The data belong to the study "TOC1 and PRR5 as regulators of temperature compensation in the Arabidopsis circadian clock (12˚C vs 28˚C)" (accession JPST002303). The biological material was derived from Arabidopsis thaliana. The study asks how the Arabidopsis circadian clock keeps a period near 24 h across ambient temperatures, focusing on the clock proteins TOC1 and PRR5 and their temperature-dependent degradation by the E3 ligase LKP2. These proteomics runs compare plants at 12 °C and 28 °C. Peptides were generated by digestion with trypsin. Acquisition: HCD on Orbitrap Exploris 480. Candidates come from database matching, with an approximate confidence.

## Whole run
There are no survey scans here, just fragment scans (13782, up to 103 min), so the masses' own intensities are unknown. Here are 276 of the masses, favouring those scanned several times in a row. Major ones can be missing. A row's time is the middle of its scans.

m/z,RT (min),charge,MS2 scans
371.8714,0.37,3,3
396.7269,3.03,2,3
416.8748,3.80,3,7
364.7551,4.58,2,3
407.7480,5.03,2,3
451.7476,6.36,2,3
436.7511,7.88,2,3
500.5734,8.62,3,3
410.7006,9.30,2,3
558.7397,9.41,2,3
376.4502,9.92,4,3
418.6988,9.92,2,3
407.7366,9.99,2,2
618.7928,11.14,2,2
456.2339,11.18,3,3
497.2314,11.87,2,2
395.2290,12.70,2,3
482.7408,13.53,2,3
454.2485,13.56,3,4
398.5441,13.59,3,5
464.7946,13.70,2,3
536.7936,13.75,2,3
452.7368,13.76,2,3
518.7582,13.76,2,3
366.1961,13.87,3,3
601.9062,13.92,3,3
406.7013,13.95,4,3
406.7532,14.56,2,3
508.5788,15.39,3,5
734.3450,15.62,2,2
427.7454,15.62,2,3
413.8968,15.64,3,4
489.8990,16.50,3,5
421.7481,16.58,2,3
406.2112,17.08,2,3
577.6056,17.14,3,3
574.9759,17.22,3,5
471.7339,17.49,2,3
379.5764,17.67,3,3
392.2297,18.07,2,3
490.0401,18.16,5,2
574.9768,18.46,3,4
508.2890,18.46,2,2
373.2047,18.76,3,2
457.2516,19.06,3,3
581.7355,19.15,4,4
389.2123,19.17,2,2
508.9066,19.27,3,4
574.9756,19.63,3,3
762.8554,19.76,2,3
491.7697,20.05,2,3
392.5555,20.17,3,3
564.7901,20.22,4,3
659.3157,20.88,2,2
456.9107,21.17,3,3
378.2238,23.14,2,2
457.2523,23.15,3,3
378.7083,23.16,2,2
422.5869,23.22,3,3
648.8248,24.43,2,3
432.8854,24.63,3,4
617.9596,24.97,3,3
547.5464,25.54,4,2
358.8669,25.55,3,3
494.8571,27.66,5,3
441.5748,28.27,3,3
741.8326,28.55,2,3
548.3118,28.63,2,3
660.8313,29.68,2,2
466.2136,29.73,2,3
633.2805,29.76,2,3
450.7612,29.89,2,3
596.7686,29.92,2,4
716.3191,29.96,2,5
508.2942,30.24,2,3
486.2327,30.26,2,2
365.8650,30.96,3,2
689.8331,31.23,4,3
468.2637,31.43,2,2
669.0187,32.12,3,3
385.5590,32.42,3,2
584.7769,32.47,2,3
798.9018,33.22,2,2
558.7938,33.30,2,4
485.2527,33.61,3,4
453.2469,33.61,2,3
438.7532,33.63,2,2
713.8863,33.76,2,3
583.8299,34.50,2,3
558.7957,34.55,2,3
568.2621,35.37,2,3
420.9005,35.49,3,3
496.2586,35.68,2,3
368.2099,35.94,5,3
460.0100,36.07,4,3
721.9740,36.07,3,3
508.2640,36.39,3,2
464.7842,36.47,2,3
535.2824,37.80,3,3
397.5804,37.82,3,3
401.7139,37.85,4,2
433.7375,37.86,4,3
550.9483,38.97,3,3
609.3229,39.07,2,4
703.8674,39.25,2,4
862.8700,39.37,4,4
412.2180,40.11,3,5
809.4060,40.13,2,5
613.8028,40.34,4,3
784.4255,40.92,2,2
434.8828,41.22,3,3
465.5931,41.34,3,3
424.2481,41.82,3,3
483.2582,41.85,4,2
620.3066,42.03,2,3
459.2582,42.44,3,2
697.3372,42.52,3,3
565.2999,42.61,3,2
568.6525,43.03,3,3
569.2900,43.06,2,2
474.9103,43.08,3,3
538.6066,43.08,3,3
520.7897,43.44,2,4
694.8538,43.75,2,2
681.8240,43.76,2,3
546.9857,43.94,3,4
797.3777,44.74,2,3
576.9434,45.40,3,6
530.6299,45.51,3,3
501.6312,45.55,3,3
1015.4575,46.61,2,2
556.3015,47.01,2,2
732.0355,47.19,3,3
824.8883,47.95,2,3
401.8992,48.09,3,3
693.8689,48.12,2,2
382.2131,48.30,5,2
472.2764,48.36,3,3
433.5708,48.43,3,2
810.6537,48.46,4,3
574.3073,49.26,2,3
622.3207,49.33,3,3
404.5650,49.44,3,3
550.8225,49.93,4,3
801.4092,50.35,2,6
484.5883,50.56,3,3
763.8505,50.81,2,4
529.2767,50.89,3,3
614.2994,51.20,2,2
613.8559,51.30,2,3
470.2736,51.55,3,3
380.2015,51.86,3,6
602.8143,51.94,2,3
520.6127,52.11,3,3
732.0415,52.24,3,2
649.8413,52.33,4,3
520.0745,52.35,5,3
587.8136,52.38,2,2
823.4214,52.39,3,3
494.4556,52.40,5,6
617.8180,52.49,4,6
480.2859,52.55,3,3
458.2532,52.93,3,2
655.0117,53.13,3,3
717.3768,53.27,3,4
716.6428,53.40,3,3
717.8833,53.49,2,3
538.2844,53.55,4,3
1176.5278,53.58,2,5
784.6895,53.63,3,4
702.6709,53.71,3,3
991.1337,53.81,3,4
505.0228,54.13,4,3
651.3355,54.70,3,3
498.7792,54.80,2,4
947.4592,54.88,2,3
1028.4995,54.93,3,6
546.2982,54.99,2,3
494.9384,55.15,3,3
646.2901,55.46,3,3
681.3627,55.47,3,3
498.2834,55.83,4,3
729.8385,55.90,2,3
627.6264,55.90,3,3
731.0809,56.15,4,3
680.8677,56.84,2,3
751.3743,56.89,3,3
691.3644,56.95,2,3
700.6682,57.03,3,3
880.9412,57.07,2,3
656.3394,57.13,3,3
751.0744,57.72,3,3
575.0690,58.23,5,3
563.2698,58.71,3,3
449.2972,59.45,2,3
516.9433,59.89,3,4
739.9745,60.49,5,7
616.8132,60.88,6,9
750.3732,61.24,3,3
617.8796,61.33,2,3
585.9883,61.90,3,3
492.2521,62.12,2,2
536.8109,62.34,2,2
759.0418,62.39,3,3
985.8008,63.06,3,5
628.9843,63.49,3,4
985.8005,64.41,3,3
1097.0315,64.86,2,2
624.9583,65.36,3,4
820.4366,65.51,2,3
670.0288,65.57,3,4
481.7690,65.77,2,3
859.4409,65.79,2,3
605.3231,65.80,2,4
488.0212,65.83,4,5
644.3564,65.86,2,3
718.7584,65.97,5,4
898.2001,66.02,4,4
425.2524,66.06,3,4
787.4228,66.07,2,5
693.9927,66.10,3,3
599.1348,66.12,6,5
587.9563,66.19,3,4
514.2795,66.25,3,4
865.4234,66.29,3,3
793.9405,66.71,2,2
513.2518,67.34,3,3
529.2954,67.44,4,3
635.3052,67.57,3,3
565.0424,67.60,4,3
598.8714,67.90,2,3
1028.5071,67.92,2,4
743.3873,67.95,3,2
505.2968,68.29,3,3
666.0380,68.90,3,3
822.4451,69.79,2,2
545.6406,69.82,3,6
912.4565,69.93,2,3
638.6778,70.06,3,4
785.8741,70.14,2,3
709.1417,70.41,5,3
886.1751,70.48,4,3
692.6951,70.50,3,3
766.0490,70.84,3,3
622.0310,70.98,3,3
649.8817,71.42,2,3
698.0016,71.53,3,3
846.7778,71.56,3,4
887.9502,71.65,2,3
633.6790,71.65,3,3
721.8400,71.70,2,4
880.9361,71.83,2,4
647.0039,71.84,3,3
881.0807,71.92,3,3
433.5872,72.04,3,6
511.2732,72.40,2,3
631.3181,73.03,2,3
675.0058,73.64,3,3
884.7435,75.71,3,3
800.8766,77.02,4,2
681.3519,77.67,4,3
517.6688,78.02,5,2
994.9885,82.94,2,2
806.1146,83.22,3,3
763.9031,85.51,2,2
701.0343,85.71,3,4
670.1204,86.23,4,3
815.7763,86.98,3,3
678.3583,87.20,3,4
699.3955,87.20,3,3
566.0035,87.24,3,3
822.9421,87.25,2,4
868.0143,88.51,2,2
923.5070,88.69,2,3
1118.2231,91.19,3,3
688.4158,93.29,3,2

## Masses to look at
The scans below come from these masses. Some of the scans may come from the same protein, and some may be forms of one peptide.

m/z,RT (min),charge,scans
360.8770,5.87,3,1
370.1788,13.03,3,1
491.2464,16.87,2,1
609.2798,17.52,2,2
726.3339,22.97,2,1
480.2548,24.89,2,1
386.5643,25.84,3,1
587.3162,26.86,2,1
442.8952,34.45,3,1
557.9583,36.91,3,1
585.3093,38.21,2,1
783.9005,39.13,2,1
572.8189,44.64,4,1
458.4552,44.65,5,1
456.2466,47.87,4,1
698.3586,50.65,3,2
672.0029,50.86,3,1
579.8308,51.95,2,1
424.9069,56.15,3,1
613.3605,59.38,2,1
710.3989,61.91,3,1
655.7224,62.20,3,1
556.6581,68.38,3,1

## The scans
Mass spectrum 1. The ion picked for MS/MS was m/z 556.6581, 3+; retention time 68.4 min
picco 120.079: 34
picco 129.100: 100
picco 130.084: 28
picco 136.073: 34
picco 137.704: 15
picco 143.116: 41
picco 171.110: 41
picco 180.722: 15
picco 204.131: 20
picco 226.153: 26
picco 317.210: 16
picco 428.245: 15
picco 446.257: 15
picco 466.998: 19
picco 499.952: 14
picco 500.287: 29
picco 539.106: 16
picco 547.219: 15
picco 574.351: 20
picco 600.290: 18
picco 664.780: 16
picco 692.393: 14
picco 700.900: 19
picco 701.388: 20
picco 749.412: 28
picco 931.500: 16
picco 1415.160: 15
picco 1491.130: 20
Peaks accounted for: 204.131: y2, 317.210: y3, 446.257: y4, 574.351: y5, 931.500: y8, 700.900: y12(2+), 749.412: y13(2+), 499.952: y13(3+), 171.110: b2, 129.100: y1-H2O, 130.084: y1-NH3, 428.245: y4-H2O, 692.393: y12-NH3(2+), 143.116: a2
ID: VAPKELVDELKEIGK
Estimated confidence: very likely
Protein: Rhodanese-like domain-containing protein 4, chloroplastic (STR4, Q9M158)

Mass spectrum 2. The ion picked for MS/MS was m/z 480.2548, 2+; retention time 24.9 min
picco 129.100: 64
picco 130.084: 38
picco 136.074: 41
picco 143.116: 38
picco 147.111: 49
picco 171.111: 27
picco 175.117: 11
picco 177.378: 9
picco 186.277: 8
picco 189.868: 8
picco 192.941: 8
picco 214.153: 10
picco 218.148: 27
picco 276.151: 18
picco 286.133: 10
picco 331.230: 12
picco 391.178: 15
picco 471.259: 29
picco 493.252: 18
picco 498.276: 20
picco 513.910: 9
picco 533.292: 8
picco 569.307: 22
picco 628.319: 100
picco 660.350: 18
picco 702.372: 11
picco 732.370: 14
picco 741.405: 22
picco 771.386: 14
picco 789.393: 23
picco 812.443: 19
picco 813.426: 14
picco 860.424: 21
Peaks accounted for: 147.111: y1, 276.151: y2, 391.178: y3, 660.350: y6, 789.393: y7, 860.424: y8, 171.111: b2, 129.100: y1-H2O, 130.084: y1-NH3, 771.386: y7-H2O, 143.116: a2
ID: VAEGVLDEK
Estimated confidence: near certain
Protein: PROP1-like PPR domain-containing protein (At1g19520, A0A654ECT9)

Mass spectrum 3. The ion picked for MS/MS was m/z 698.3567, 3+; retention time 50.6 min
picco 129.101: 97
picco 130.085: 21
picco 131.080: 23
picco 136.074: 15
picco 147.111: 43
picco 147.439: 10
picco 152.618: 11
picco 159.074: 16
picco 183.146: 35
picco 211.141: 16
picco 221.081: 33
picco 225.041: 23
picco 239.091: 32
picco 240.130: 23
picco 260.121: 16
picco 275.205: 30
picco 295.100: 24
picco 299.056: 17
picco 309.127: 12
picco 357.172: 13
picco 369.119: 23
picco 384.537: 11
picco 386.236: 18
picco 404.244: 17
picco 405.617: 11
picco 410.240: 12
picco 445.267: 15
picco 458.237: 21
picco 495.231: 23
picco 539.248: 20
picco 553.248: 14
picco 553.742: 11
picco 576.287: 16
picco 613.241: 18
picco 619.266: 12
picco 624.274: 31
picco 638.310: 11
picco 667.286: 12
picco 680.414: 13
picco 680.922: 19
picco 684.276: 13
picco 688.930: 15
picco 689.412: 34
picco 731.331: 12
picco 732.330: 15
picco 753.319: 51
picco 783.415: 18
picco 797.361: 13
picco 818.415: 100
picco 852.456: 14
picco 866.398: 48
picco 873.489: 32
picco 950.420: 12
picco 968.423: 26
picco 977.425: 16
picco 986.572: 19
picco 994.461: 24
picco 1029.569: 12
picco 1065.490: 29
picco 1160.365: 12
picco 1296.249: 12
Peaks accounted for: 147.111: y1, 495.231: y5, 624.274: y6, 753.319: y7, 866.398: y8, 994.461: y9, 1065.490: y10, 638.310: y12(2+), 576.287: b6, 818.415: b8, 458.237: b9(2+), 129.101: y1-H2O, 130.085: y1-NH3, 977.425: y9-NH3, 260.121: int. AST
ID: KASTSTLEPIAQIEESSSSK
Estimated confidence: very likely
Protein: NF-X1-type zinc finger protein NFXL1 (NFXL1, Q9SY59)

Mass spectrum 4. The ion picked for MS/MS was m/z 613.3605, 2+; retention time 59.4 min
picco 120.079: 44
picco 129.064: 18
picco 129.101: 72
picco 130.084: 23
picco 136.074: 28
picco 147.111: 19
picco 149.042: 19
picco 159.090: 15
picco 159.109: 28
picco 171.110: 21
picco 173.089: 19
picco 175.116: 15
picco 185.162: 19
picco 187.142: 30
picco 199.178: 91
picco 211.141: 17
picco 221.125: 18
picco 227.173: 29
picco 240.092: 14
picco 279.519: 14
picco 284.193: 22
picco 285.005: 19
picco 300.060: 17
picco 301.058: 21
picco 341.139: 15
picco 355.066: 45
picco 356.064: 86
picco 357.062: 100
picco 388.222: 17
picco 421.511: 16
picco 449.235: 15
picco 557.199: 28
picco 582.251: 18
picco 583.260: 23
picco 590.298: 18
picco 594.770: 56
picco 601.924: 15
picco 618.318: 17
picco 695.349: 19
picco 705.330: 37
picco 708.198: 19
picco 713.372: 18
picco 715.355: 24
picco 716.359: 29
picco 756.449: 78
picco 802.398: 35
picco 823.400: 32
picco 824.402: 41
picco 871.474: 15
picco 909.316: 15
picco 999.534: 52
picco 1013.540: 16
Peaks accounted for: 147.111: y1, 756.449: y7, 871.474: y8, 999.534: y10, 227.173: b2, 284.193: b3, 129.101: y1-H2O, 130.084: y1-NH3, 199.178: a2, 341.139: int. GADP
ID: LLGADPSVVNLK
Estimated confidence: very likely
Protein: 2-C-methyl-D-erythritol 2,4-cyclodiphosphate synthase, chloroplastic (ISPF, Q9CAK8)

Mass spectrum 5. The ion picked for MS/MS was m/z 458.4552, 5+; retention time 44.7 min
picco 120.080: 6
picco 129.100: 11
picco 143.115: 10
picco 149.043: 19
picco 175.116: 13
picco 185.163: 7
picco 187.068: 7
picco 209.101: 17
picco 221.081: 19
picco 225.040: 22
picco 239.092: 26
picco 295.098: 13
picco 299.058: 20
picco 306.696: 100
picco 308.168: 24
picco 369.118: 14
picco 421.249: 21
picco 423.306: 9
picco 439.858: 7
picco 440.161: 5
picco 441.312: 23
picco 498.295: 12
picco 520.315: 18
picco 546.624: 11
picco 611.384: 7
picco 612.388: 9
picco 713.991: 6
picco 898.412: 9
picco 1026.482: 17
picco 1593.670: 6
Peaks accounted for: 175.116: y1, 612.388: y5, 306.696: y5(2+), 546.624: y15(3+), 209.101: b2, 308.168: b3, 421.249: b4, 520.315: b5
ID: AHVIVMGATNRPNSIDPALRR
Estimated confidence: very likely
Protein: Cell division control protein 48 homolog A (CDC48A, P54609) (or a close relative)

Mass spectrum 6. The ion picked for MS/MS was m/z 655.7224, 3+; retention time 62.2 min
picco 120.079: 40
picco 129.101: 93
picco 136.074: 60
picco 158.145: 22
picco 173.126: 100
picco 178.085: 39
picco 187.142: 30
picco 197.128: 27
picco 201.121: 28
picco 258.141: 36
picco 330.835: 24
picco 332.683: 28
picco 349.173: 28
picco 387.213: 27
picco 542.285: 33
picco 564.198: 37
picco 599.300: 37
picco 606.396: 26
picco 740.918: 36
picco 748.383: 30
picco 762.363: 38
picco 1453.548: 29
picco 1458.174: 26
Peaks accounted for: 542.285: y6, 599.300: y7, 762.363: y8, 740.918: y15(2+), 201.121: b2, 258.141: b3, 129.101: y1-H2O, 173.126: a2, 136.074: Y immonium
ID: SIGVKPPKGILLYGPPGSGK
Estimated confidence: very likely
Protein: Cell division control protein 48 homolog A (CDC48A, P54609) (or a close relative)

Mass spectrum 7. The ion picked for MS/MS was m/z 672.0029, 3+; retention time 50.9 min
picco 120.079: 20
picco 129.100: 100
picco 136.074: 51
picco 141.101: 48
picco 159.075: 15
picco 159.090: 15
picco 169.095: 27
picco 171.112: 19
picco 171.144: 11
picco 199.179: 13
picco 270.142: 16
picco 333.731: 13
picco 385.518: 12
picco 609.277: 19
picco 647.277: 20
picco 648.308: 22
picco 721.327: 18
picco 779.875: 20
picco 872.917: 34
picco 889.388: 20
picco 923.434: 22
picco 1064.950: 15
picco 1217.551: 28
Peaks accounted for: 647.277: y5, 889.388: y7, 1217.551: y10, 609.277: y10(2+), 779.875: y13(2+), 872.917: y15(2+), 923.434: y16(2+), 169.095: b2, 270.142: b3, 141.101: a2, 159.090: W immonium
ID: APTSVDLLAEKNQGDNWR
Estimated confidence: very likely
Protein: NF-X1-type zinc finger protein NFXL1 (NFXL1, Q9SY59)

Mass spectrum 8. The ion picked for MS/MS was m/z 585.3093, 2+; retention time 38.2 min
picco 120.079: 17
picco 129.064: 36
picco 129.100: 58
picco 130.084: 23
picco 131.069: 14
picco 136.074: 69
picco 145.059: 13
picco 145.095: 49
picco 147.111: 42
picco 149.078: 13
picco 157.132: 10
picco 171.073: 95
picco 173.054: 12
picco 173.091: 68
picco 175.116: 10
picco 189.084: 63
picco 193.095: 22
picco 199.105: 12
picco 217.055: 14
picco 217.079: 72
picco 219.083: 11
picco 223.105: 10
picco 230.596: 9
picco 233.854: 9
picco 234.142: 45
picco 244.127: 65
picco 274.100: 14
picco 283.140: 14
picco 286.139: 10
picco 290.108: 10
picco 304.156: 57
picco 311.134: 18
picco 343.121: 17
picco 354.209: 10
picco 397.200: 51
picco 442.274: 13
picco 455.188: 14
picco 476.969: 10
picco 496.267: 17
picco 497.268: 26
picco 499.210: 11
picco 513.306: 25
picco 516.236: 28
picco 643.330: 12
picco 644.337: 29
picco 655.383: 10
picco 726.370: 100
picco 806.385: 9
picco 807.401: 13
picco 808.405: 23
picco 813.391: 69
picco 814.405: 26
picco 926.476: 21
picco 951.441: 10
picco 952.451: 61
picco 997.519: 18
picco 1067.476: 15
Peaks accounted for: 175.116: y1, 304.156: y2, 516.236: y4, 726.370: y6, 813.391: y7, 926.476: y8, 997.519: y9, 173.091: b2, 244.127: b3, 499.210: y4-NH3, 145.095: a2
ID: TAALSPIPDER
Estimated confidence: near certain
Protein: Importin beta-like SAD2 (SAD2, F4IRR2)

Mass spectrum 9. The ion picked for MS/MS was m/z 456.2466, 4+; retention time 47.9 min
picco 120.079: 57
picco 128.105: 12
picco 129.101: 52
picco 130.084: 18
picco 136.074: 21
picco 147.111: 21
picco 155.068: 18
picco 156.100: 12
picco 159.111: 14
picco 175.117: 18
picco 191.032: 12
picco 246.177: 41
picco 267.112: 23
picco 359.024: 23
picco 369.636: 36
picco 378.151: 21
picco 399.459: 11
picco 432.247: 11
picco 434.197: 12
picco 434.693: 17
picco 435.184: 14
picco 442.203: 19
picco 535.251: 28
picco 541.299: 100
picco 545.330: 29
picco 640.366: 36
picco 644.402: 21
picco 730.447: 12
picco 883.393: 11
Peaks accounted for: 147.111: y1, 246.177: y2, 883.393: y7, 442.203: y7(2+), 535.251: y9(2+), 541.299: b5, 640.366: b6, 129.101: y1-H2O, 130.084: y1-NH3, 120.079: b2-NH3(2+)
ID: VRLGDVISVHQC[Carbamidomethyl]PDVK
Estimated confidence: very likely
Protein: Cell division control protein 48 homolog A (CDC48A, P54609) (or a close relative)

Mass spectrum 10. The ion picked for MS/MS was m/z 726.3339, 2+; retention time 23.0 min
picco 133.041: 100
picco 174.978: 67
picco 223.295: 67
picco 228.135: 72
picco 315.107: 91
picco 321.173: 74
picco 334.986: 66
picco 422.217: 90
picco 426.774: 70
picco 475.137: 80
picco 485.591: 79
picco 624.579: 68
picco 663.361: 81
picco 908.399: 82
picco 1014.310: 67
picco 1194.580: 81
Peaks accounted for: 321.173: y3, 422.217: y4, 663.361: y6, 1194.580: y11, 315.107: b3, 475.137: b4, 133.041: a1
ID: C[Carbamidomethyl]PGC[Carbamidomethyl]QSVQLTSSK
Estimated confidence: near certain
Protein: NF-X1-type zinc finger protein NFXL1 (NFXL1, Q9SY59)

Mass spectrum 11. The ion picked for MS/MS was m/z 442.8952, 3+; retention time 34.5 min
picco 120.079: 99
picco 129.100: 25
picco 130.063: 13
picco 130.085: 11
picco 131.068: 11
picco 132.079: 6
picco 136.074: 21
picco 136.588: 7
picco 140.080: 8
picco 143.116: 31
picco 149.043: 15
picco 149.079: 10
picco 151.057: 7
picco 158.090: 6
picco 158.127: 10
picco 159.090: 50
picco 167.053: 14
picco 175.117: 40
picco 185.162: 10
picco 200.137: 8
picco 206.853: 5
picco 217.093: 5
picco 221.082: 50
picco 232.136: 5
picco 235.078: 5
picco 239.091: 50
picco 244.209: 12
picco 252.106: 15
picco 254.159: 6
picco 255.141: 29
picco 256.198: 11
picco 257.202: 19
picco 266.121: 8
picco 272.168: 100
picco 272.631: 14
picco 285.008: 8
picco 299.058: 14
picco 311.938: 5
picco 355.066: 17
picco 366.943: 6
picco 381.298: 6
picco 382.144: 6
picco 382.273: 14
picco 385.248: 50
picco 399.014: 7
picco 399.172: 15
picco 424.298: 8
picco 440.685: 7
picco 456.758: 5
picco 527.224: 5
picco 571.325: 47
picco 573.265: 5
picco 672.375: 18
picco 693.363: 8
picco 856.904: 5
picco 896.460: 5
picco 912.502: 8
Peaks accounted for: 175.117: y1, 272.168: y2, 136.588: y2(2+), 385.248: y3, 571.325: y4, 672.375: y5, 399.172: b3, 527.224: b4, 158.090: y1-NH3, 254.159: y2-H2O, 255.141: y2-NH3, 382.144: b3-NH3, 252.106: int. NH, 266.121: int. HQ, 120.079: F immonium, 159.090: W immonium
ID: FNHQQTWIPR
Estimated confidence: near certain
Protein: NF-X1-type zinc finger protein NFXL1 (NFXL1, Q9SY59)

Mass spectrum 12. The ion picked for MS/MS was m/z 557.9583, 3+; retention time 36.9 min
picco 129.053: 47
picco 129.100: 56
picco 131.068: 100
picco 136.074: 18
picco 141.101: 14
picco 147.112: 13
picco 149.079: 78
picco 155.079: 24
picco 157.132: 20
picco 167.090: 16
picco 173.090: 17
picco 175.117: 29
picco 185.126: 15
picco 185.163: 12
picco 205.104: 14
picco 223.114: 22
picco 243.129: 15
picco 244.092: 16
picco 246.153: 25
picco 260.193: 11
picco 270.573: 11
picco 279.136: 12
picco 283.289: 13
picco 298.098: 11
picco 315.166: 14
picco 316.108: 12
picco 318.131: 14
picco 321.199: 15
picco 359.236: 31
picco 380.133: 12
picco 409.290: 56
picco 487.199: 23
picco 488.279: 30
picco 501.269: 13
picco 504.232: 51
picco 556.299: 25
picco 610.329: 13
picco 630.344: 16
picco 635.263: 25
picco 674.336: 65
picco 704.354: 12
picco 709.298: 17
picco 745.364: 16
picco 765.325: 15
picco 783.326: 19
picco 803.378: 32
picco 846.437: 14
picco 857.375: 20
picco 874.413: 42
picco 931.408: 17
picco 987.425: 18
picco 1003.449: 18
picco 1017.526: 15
Peaks accounted for: 175.117: y1, 246.153: y2, 359.236: y3, 488.279: y4, 674.336: y6, 803.378: y7, 874.413: y8, 1003.449: y9, 185.126: b2, 556.299: b5, 857.375: y8-NH3, 157.132: a2, 298.098: int. AED-H2O, 316.108: int. AED
ID: LAKDQIEAEDAEIAR
Estimated confidence: near certain
Protein: hypothetical protein (AT9943_LOCUS19749, A0A7G2FG86)

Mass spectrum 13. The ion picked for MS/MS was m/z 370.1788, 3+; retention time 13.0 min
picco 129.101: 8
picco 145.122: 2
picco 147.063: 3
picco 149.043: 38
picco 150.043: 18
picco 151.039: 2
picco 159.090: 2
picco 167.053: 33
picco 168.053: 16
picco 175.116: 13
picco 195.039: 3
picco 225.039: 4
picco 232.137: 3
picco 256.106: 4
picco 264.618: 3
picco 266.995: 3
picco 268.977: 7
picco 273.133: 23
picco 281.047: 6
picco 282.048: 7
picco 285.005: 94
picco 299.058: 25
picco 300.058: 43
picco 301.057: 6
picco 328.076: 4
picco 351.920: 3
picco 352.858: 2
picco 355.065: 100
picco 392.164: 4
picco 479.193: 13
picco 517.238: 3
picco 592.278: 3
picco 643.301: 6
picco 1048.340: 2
Peaks accounted for: 175.116: y1, 232.137: y2, 392.164: y3, 479.193: y4, 592.278: y5, 517.238: b4
ID: C[Carbamidomethyl]DKLLSC[Carbamidomethyl]GR
Estimated confidence: very likely
Protein: NF-X1-type zinc finger protein NFXL1 (NFXL1, Q9SY59)

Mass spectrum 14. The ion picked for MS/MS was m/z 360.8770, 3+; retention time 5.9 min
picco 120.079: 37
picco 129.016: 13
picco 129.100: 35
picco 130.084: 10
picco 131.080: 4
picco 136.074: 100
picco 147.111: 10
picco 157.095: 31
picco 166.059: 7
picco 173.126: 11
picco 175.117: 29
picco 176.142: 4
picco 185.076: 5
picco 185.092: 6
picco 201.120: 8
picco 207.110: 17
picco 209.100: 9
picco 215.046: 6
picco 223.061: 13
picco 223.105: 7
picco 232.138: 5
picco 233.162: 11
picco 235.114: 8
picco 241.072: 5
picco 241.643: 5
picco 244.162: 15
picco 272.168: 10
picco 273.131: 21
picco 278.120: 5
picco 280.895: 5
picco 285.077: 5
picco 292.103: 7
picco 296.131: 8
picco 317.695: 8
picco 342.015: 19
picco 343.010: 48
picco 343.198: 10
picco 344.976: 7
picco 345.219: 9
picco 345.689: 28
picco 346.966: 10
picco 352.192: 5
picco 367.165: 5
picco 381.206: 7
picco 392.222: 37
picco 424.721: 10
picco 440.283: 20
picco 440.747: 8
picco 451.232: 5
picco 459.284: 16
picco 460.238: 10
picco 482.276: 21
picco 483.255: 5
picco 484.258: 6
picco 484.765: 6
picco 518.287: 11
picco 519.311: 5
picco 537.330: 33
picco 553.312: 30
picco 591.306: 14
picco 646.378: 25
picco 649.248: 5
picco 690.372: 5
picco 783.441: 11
Peaks accounted for: 175.117: y1, 518.287: y4, 646.378: y5, 783.441: y6, 392.222: y6(2+), 440.747: y7(2+), 484.258: y8(2+), 201.120: b2, 173.126: a2
ID: ISPHKETIR
Estimated confidence: near certain
Protein: 2-C-methyl-D-erythritol 2,4-cyclodiphosphate synthase, chloroplastic (ISPF, Q9CAK8)
Likely also present: YASAHAHLGR [z=3] - 232.138: y2, 345.219: y3, 482.276: y4, 553.312: y5, 690.372: y6

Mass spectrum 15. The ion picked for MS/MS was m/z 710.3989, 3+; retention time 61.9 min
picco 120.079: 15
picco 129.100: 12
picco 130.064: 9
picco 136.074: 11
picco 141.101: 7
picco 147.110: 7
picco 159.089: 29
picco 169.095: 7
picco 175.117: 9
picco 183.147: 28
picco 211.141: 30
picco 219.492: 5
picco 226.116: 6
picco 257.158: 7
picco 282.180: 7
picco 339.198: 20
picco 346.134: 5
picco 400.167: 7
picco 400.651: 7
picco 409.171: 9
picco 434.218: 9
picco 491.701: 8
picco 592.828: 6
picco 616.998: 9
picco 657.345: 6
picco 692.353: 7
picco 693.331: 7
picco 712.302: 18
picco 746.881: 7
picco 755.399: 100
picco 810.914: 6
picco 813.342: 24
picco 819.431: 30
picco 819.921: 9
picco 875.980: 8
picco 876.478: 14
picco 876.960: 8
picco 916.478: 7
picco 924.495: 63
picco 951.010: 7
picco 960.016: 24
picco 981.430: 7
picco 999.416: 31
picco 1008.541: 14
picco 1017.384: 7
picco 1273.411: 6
Peaks accounted for: 175.117: y1, 592.828: y11(2+), 657.345: y12(2+), 755.399: y14(2+), 819.431: y15(2+), 875.980: y16(2+), 924.495: y17(2+), 960.016: y18(2+), 1008.541: y19(2+), 211.141: b2, 282.180: b3, 746.881: y14-NH3(2+), 810.914: y15-NH3(2+), 951.010: y18-H2O(2+), 876.478: b17-H2O(2+), 876.960: b17-NH3(2+), 183.147: a2, 141.101: int. PA-CO, 169.095: int. PA, 226.116: int. QP, 339.198: int. PLQ, 346.134: int. SSGN
ID: LPAPLQPVESSGNRIPLGQR
Estimated confidence: very likely
Protein: NF-X1-type zinc finger protein NFXL1 (NFXL1, Q9SY59)

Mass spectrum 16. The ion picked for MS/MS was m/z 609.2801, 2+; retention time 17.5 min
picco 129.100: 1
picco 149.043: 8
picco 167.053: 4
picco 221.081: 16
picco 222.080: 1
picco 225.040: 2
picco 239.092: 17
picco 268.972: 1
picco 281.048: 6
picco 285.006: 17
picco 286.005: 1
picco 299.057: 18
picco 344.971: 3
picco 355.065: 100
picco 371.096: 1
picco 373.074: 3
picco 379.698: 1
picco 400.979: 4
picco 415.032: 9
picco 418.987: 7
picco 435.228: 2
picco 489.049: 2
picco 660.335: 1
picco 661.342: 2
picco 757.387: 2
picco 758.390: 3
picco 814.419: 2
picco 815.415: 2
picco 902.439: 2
Peaks accounted for: 435.228: y3, 660.335: y5, 757.387: y6, 814.419: y7
ID: SDNSGPPQPYR
Estimated confidence: very likely
Protein: NF-X1-type zinc finger protein NFXL1 (NFXL1, Q9SY59)

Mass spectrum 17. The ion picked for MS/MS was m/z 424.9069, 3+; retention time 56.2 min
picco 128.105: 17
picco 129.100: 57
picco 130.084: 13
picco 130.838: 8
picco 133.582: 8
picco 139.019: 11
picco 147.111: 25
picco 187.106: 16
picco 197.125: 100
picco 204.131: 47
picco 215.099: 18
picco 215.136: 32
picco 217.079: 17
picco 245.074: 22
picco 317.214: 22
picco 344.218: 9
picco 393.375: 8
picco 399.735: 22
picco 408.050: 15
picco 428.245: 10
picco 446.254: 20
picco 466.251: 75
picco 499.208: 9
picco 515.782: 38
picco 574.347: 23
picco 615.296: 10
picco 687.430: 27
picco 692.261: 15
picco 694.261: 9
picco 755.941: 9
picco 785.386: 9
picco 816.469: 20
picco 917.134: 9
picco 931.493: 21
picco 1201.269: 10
Relative to scan 1, this peptide measures about 395.25 Da lighter. Recurring here: scan 1's y2, y3, y4, y5 and y8.
Peaks accounted for: 147.111: y1, 204.131: y2, 317.214: y3, 446.254: y4, 574.347: y5, 687.430: y6, 344.218: y6(2+), 816.469: y7, 931.493: y8, 466.251: y8(2+), 515.782: y9(2+), 129.100: y1-H2O, 130.084: y1-NH3, 187.106: y2-NH3, 428.245: y4-H2O, 399.735: y7-H2O(2+), 215.136: a2, 215.099: int. VD, 217.079: int. DE-CO, 245.074: int. DE
ID: ELVDELKEIGK
Estimated confidence: near certain
Protein: Rhodanese-like domain-containing protein 4, chloroplastic (STR4, Q9M158)

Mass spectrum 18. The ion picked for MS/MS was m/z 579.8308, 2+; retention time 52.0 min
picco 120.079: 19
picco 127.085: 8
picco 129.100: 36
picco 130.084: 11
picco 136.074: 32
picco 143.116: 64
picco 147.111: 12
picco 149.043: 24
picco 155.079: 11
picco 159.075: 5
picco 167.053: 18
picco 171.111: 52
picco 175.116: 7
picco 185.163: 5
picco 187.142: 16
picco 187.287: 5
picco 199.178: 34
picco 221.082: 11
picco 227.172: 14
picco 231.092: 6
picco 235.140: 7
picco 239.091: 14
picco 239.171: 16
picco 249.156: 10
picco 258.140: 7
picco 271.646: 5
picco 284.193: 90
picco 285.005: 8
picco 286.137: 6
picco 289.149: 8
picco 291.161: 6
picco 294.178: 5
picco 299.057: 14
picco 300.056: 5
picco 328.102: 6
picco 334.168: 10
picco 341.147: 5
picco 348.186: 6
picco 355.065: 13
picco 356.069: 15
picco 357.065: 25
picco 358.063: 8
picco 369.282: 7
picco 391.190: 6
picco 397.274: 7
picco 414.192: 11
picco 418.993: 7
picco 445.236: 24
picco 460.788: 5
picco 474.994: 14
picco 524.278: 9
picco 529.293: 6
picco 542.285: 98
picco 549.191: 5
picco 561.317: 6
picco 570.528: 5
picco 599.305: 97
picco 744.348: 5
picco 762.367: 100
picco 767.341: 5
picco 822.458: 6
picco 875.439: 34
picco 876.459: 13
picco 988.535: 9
Compared with scan 6, this peptide measures about 806.50 Da lighter. Recurring here: scan 6's y6, y7 and y8.
Peaks accounted for: 147.111: y1, 291.161: y3, 348.186: y4, 445.236: y5, 542.285: y6, 271.646: y6(2+), 599.305: y7, 762.367: y8, 875.439: y9, 988.535: y10, 171.111: b2, 284.193: b3, 397.274: b4, 129.100: y1-H2O, 130.084: y1-NH3, 524.278: y6-H2O, 744.348: y8-H2O, 143.116: a2, 369.282: a4, 127.085: int. GP-CO, 155.079: int. GP, 199.178: int. IL-CO, 227.172: int. IL, 334.168: int. LYG, 136.074: Y immonium
ID: GILLYGPPGSGK
Estimated confidence: near certain
Protein: Cell division control protein 48 homolog A (CDC48A, P54609) (or a close relative)

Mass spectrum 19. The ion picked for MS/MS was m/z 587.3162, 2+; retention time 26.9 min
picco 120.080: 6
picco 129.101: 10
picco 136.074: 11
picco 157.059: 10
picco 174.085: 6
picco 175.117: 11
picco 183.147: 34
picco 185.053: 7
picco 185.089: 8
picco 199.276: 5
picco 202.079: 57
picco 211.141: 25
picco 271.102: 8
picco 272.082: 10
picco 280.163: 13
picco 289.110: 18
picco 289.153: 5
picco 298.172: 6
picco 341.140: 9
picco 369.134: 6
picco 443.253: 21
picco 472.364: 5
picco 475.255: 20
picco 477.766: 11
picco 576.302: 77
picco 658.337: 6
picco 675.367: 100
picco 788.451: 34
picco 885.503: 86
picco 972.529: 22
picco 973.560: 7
Peaks accounted for: 175.117: y1, 475.255: y4, 576.302: y5, 675.367: y6, 788.451: y7, 885.503: y8, 443.253: y8(2+), 972.529: y9, 202.079: b2, 289.110: b3, 658.337: y6-NH3, 477.766: y9-H2O(2+), 185.053: b2-NH3, 271.102: b3-H2O, 272.082: b3-NH3, 369.134: b4-NH3, 174.085: a2, 183.147: int. PI-CO, 185.089: int. SP, 211.141: int. PI, 280.163: int. SPI-H2O, 298.172: int. SPI
ID: SNSPIVTSVNR
Estimated confidence: near certain
Protein: NF-X1-type zinc finger protein NFXL1 (NFXL1, Q9SY59)

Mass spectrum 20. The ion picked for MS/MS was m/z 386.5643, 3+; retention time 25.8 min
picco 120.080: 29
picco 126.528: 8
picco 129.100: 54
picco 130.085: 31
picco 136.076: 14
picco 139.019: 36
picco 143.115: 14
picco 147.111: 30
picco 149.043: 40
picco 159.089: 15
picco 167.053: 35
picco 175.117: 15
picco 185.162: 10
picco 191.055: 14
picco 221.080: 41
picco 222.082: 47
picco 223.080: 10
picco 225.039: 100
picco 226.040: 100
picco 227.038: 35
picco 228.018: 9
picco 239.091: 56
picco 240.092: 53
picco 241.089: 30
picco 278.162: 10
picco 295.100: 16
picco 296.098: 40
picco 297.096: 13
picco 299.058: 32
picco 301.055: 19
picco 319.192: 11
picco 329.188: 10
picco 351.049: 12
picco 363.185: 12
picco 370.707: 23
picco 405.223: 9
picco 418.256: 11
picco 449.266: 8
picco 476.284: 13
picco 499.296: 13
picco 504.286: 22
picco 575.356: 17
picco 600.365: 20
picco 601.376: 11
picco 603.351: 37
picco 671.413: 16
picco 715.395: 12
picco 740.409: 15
Peaks accounted for: 147.111: y1, 319.192: y3, 418.256: y4, 278.162: y5(2+), 504.286: b4, 603.351: b5, 740.409: b6, 370.707: b6(2+), 129.100: y1-H2O, 130.085: y1-NH3, 575.356: a5, 120.080: F immonium
ID: RFTVVHVTAK
Estimated confidence: near certain
Protein: NF-X1-type zinc finger protein NFXL1 (NFXL1, Q9SY59)

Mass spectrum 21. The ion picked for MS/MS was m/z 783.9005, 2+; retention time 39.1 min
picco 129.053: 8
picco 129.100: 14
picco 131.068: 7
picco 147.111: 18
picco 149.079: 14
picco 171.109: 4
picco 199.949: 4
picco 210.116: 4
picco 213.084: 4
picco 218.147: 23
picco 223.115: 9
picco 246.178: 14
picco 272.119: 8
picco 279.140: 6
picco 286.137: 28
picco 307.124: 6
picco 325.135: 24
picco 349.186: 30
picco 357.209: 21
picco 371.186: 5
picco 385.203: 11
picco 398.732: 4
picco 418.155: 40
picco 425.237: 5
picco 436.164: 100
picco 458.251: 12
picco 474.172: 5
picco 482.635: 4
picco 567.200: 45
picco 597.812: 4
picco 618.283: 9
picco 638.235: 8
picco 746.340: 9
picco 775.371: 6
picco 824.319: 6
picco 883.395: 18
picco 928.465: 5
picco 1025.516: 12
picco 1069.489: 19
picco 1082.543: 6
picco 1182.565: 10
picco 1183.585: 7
Relative to scan 9, this peptide measures about 255.17 Da lighter. The peaks in common include scan 9's y1, y2 and y7. Moved by the same mass: scan 9's b5 to 286.137 (b3 here), b6 to 385.203 (b4 here).
Peaks accounted for: 147.111: y1, 246.178: y2, 458.251: y4, 618.283: y5, 746.340: y6, 883.395: y7, 1069.489: y9, 171.109: b2, 286.137: b3, 385.203: b4, 129.100: y1-H2O, 357.209: a4, 775.371: p-NH3(2+), 272.119: int. GDV
ID: LGDVISVHQC[Carbamidomethyl]PDVK
Estimated confidence: near certain
Protein: Cell division control protein 48 homolog A (CDC48A, P54609) (or a close relative)

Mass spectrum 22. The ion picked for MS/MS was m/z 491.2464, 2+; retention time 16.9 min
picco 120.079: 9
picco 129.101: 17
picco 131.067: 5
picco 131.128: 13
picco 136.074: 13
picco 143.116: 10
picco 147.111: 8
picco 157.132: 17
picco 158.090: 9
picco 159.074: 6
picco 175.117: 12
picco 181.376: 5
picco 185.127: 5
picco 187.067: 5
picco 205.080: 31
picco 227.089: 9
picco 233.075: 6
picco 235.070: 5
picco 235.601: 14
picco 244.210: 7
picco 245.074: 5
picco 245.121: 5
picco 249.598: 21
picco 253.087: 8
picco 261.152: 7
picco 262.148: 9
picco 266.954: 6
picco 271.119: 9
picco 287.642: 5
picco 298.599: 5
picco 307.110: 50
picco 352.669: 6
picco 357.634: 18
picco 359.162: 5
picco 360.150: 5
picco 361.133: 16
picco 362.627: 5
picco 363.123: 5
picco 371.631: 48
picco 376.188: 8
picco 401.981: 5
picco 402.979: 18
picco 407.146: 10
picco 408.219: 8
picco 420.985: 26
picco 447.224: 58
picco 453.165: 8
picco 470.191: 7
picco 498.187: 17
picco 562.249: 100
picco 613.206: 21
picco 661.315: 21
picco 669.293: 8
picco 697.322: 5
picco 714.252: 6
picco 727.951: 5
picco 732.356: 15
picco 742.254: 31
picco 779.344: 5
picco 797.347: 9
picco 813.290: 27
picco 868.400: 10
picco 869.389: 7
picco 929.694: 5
Peaks accounted for: 147.111: y1, 261.152: y2, 408.219: y3, 669.293: y5, 797.347: y6, 185.127: b2, 129.101: y1-H2O, 779.344: y6-H2O, 157.132: a2, 120.079: F immonium
ID: LAQTC[Carbamidomethyl]FNK
Estimated confidence: very likely
Protein: Mitochondrial import inner membrane translocase subunit TIM10 (TIM10, Q9ZW33)

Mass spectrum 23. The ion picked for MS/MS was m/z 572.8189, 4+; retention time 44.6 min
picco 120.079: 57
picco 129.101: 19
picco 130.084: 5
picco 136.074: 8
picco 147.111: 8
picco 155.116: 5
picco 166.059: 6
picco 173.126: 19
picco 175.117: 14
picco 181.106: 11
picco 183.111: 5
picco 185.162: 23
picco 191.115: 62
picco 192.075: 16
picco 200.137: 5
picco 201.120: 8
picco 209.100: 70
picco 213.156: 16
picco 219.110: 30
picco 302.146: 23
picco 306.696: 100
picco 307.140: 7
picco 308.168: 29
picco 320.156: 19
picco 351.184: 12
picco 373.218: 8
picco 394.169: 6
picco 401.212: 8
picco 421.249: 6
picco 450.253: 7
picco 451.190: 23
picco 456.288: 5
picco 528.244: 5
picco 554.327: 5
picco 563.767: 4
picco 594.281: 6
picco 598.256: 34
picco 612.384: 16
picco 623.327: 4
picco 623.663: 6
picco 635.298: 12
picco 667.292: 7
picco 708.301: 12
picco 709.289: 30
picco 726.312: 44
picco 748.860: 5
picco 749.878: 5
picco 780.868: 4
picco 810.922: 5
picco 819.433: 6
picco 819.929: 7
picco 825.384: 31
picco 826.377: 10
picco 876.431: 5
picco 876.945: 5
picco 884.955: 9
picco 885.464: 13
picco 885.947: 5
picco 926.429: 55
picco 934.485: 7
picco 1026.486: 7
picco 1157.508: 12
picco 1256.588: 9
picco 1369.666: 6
The same neutral mass as scan 5, in a different charge state and at about the same time. Recurring here: that scan's b2, b3, b4, y1, y5 and y5(2+).
Peaks accounted for: 175.117: y1, 612.384: y5, 306.696: y5(2+), 819.433: y15(2+), 884.955: y16(2+), 934.485: y17(2+), 623.327: y17(3+), 209.100: b2, 308.168: b3, 421.249: b4, 810.922: y15-NH3(2+), 181.106: a2, 623.663: y17(3+) M+1, 819.929: y15(2+) M+1, 885.464: y16(2+) M+1
ID: AHVIVMGATNRPNSIDPALRR
Estimated confidence: very likely
Protein: Cell division control protein 48 homolog A (CDC48A, P54609) (or a close relative)
Likely also present: AFTVQFGSC[Carbamidomethyl]K [z=2] - 147.111: y1, 219.110: b2, 307.140: y2, 320.156: b3, 394.169: y3, 451.190: y4, 598.256: y5, 726.312: y6, 825.384: y7, 926.429: y8

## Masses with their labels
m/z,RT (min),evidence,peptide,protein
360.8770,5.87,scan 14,ISPHKETIR,ISPF
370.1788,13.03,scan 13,C[Carbamidomethyl]DKLLSC[Carbamidomethyl]GR,NFXL1
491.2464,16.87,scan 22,LAQTC[Carbamidomethyl]FNK,TIM10
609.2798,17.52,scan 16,SDNSGPPQPYR,NFXL1
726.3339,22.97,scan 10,C[Carbamidomethyl]PGC[Carbamidomethyl]QSVQLTSSK,NFXL1
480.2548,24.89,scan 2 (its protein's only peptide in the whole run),VAEGVLDEK,PROP1-like PPR domain-containing protein (A0A654ECT9) (rests on one peptide)
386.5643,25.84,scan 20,RFTVVHVTAK,NFXL1
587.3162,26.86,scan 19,SNSPIVTSVNR,NFXL1
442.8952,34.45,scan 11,FNHQQTWIPR,NFXL1
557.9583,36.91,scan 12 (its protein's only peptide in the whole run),LAKDQIEAEDAEIAR,hypothetical protein (A0A7G2FG86) (rests on one peptide)
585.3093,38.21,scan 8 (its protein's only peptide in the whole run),TAALSPIPDER,SAD2 (rests on one peptide)
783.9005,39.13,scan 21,LGDVISVHQC[Carbamidomethyl]PDVK,CDC48A (or a close relative)
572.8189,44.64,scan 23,AHVIVMGATNRPNSIDPALRR,CDC48A (or a close relative)
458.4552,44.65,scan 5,AHVIVMGATNRPNSIDPALRR,CDC48A (or a close relative)
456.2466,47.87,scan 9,VRLGDVISVHQC[Carbamidomethyl]PDVK,CDC48A (or a close relative)
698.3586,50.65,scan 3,KASTSTLEPIAQIEESSSSK,NFXL1
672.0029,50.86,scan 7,APTSVDLLAEKNQGDNWR,NFXL1
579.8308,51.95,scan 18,GILLYGPPGSGK,CDC48A (or a close relative)
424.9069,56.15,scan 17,ELVDELKEIGK,STR4
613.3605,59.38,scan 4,LLGADPSVVNLK,ISPF
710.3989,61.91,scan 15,LPAPLQPVESSGNRIPLGQR,NFXL1
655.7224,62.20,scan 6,SIGVKPPKGILLYGPPGSGK,CDC48A (or a close relative)
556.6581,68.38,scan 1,VAPKELVDELKEIGK,STR4

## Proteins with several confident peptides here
- Scans 1 and 17: 2 peptides of Rhodanese-like domain-containing protein 4, chloroplastic (STR4, Q9M158). These scans cover residues 338-352 of its 466 residues.
- Scans 3, 7, 10, 11, 13, 15, 16, 19 and 20: 9 peptides of NF-X1-type zinc finger protein NFXL1 (NFXL1, Q9SY59). These scans cover residues 17-26, 128-138, 257-287, 384-392, 824-843, 955-964, 1128-1138 and 1146-1165 of its 1188 residues.
- Scans 4 and 14: 2 peptides of 2-C-methyl-D-erythritol 2,4-cyclodiphosphate synthase, chloroplastic (ISPF, Q9CAK8). These scans cover residues 179-187 and 193-204 of its 231 residues.
- Scans 5, 6, 9, 18, 21 and 23: 5 peptides of Cell division control protein 48 homolog A (CDC48A, P54609). These scans cover residues 98-113, 235-254 and 342-362 of its 809 residues. Each could also come from a close relative.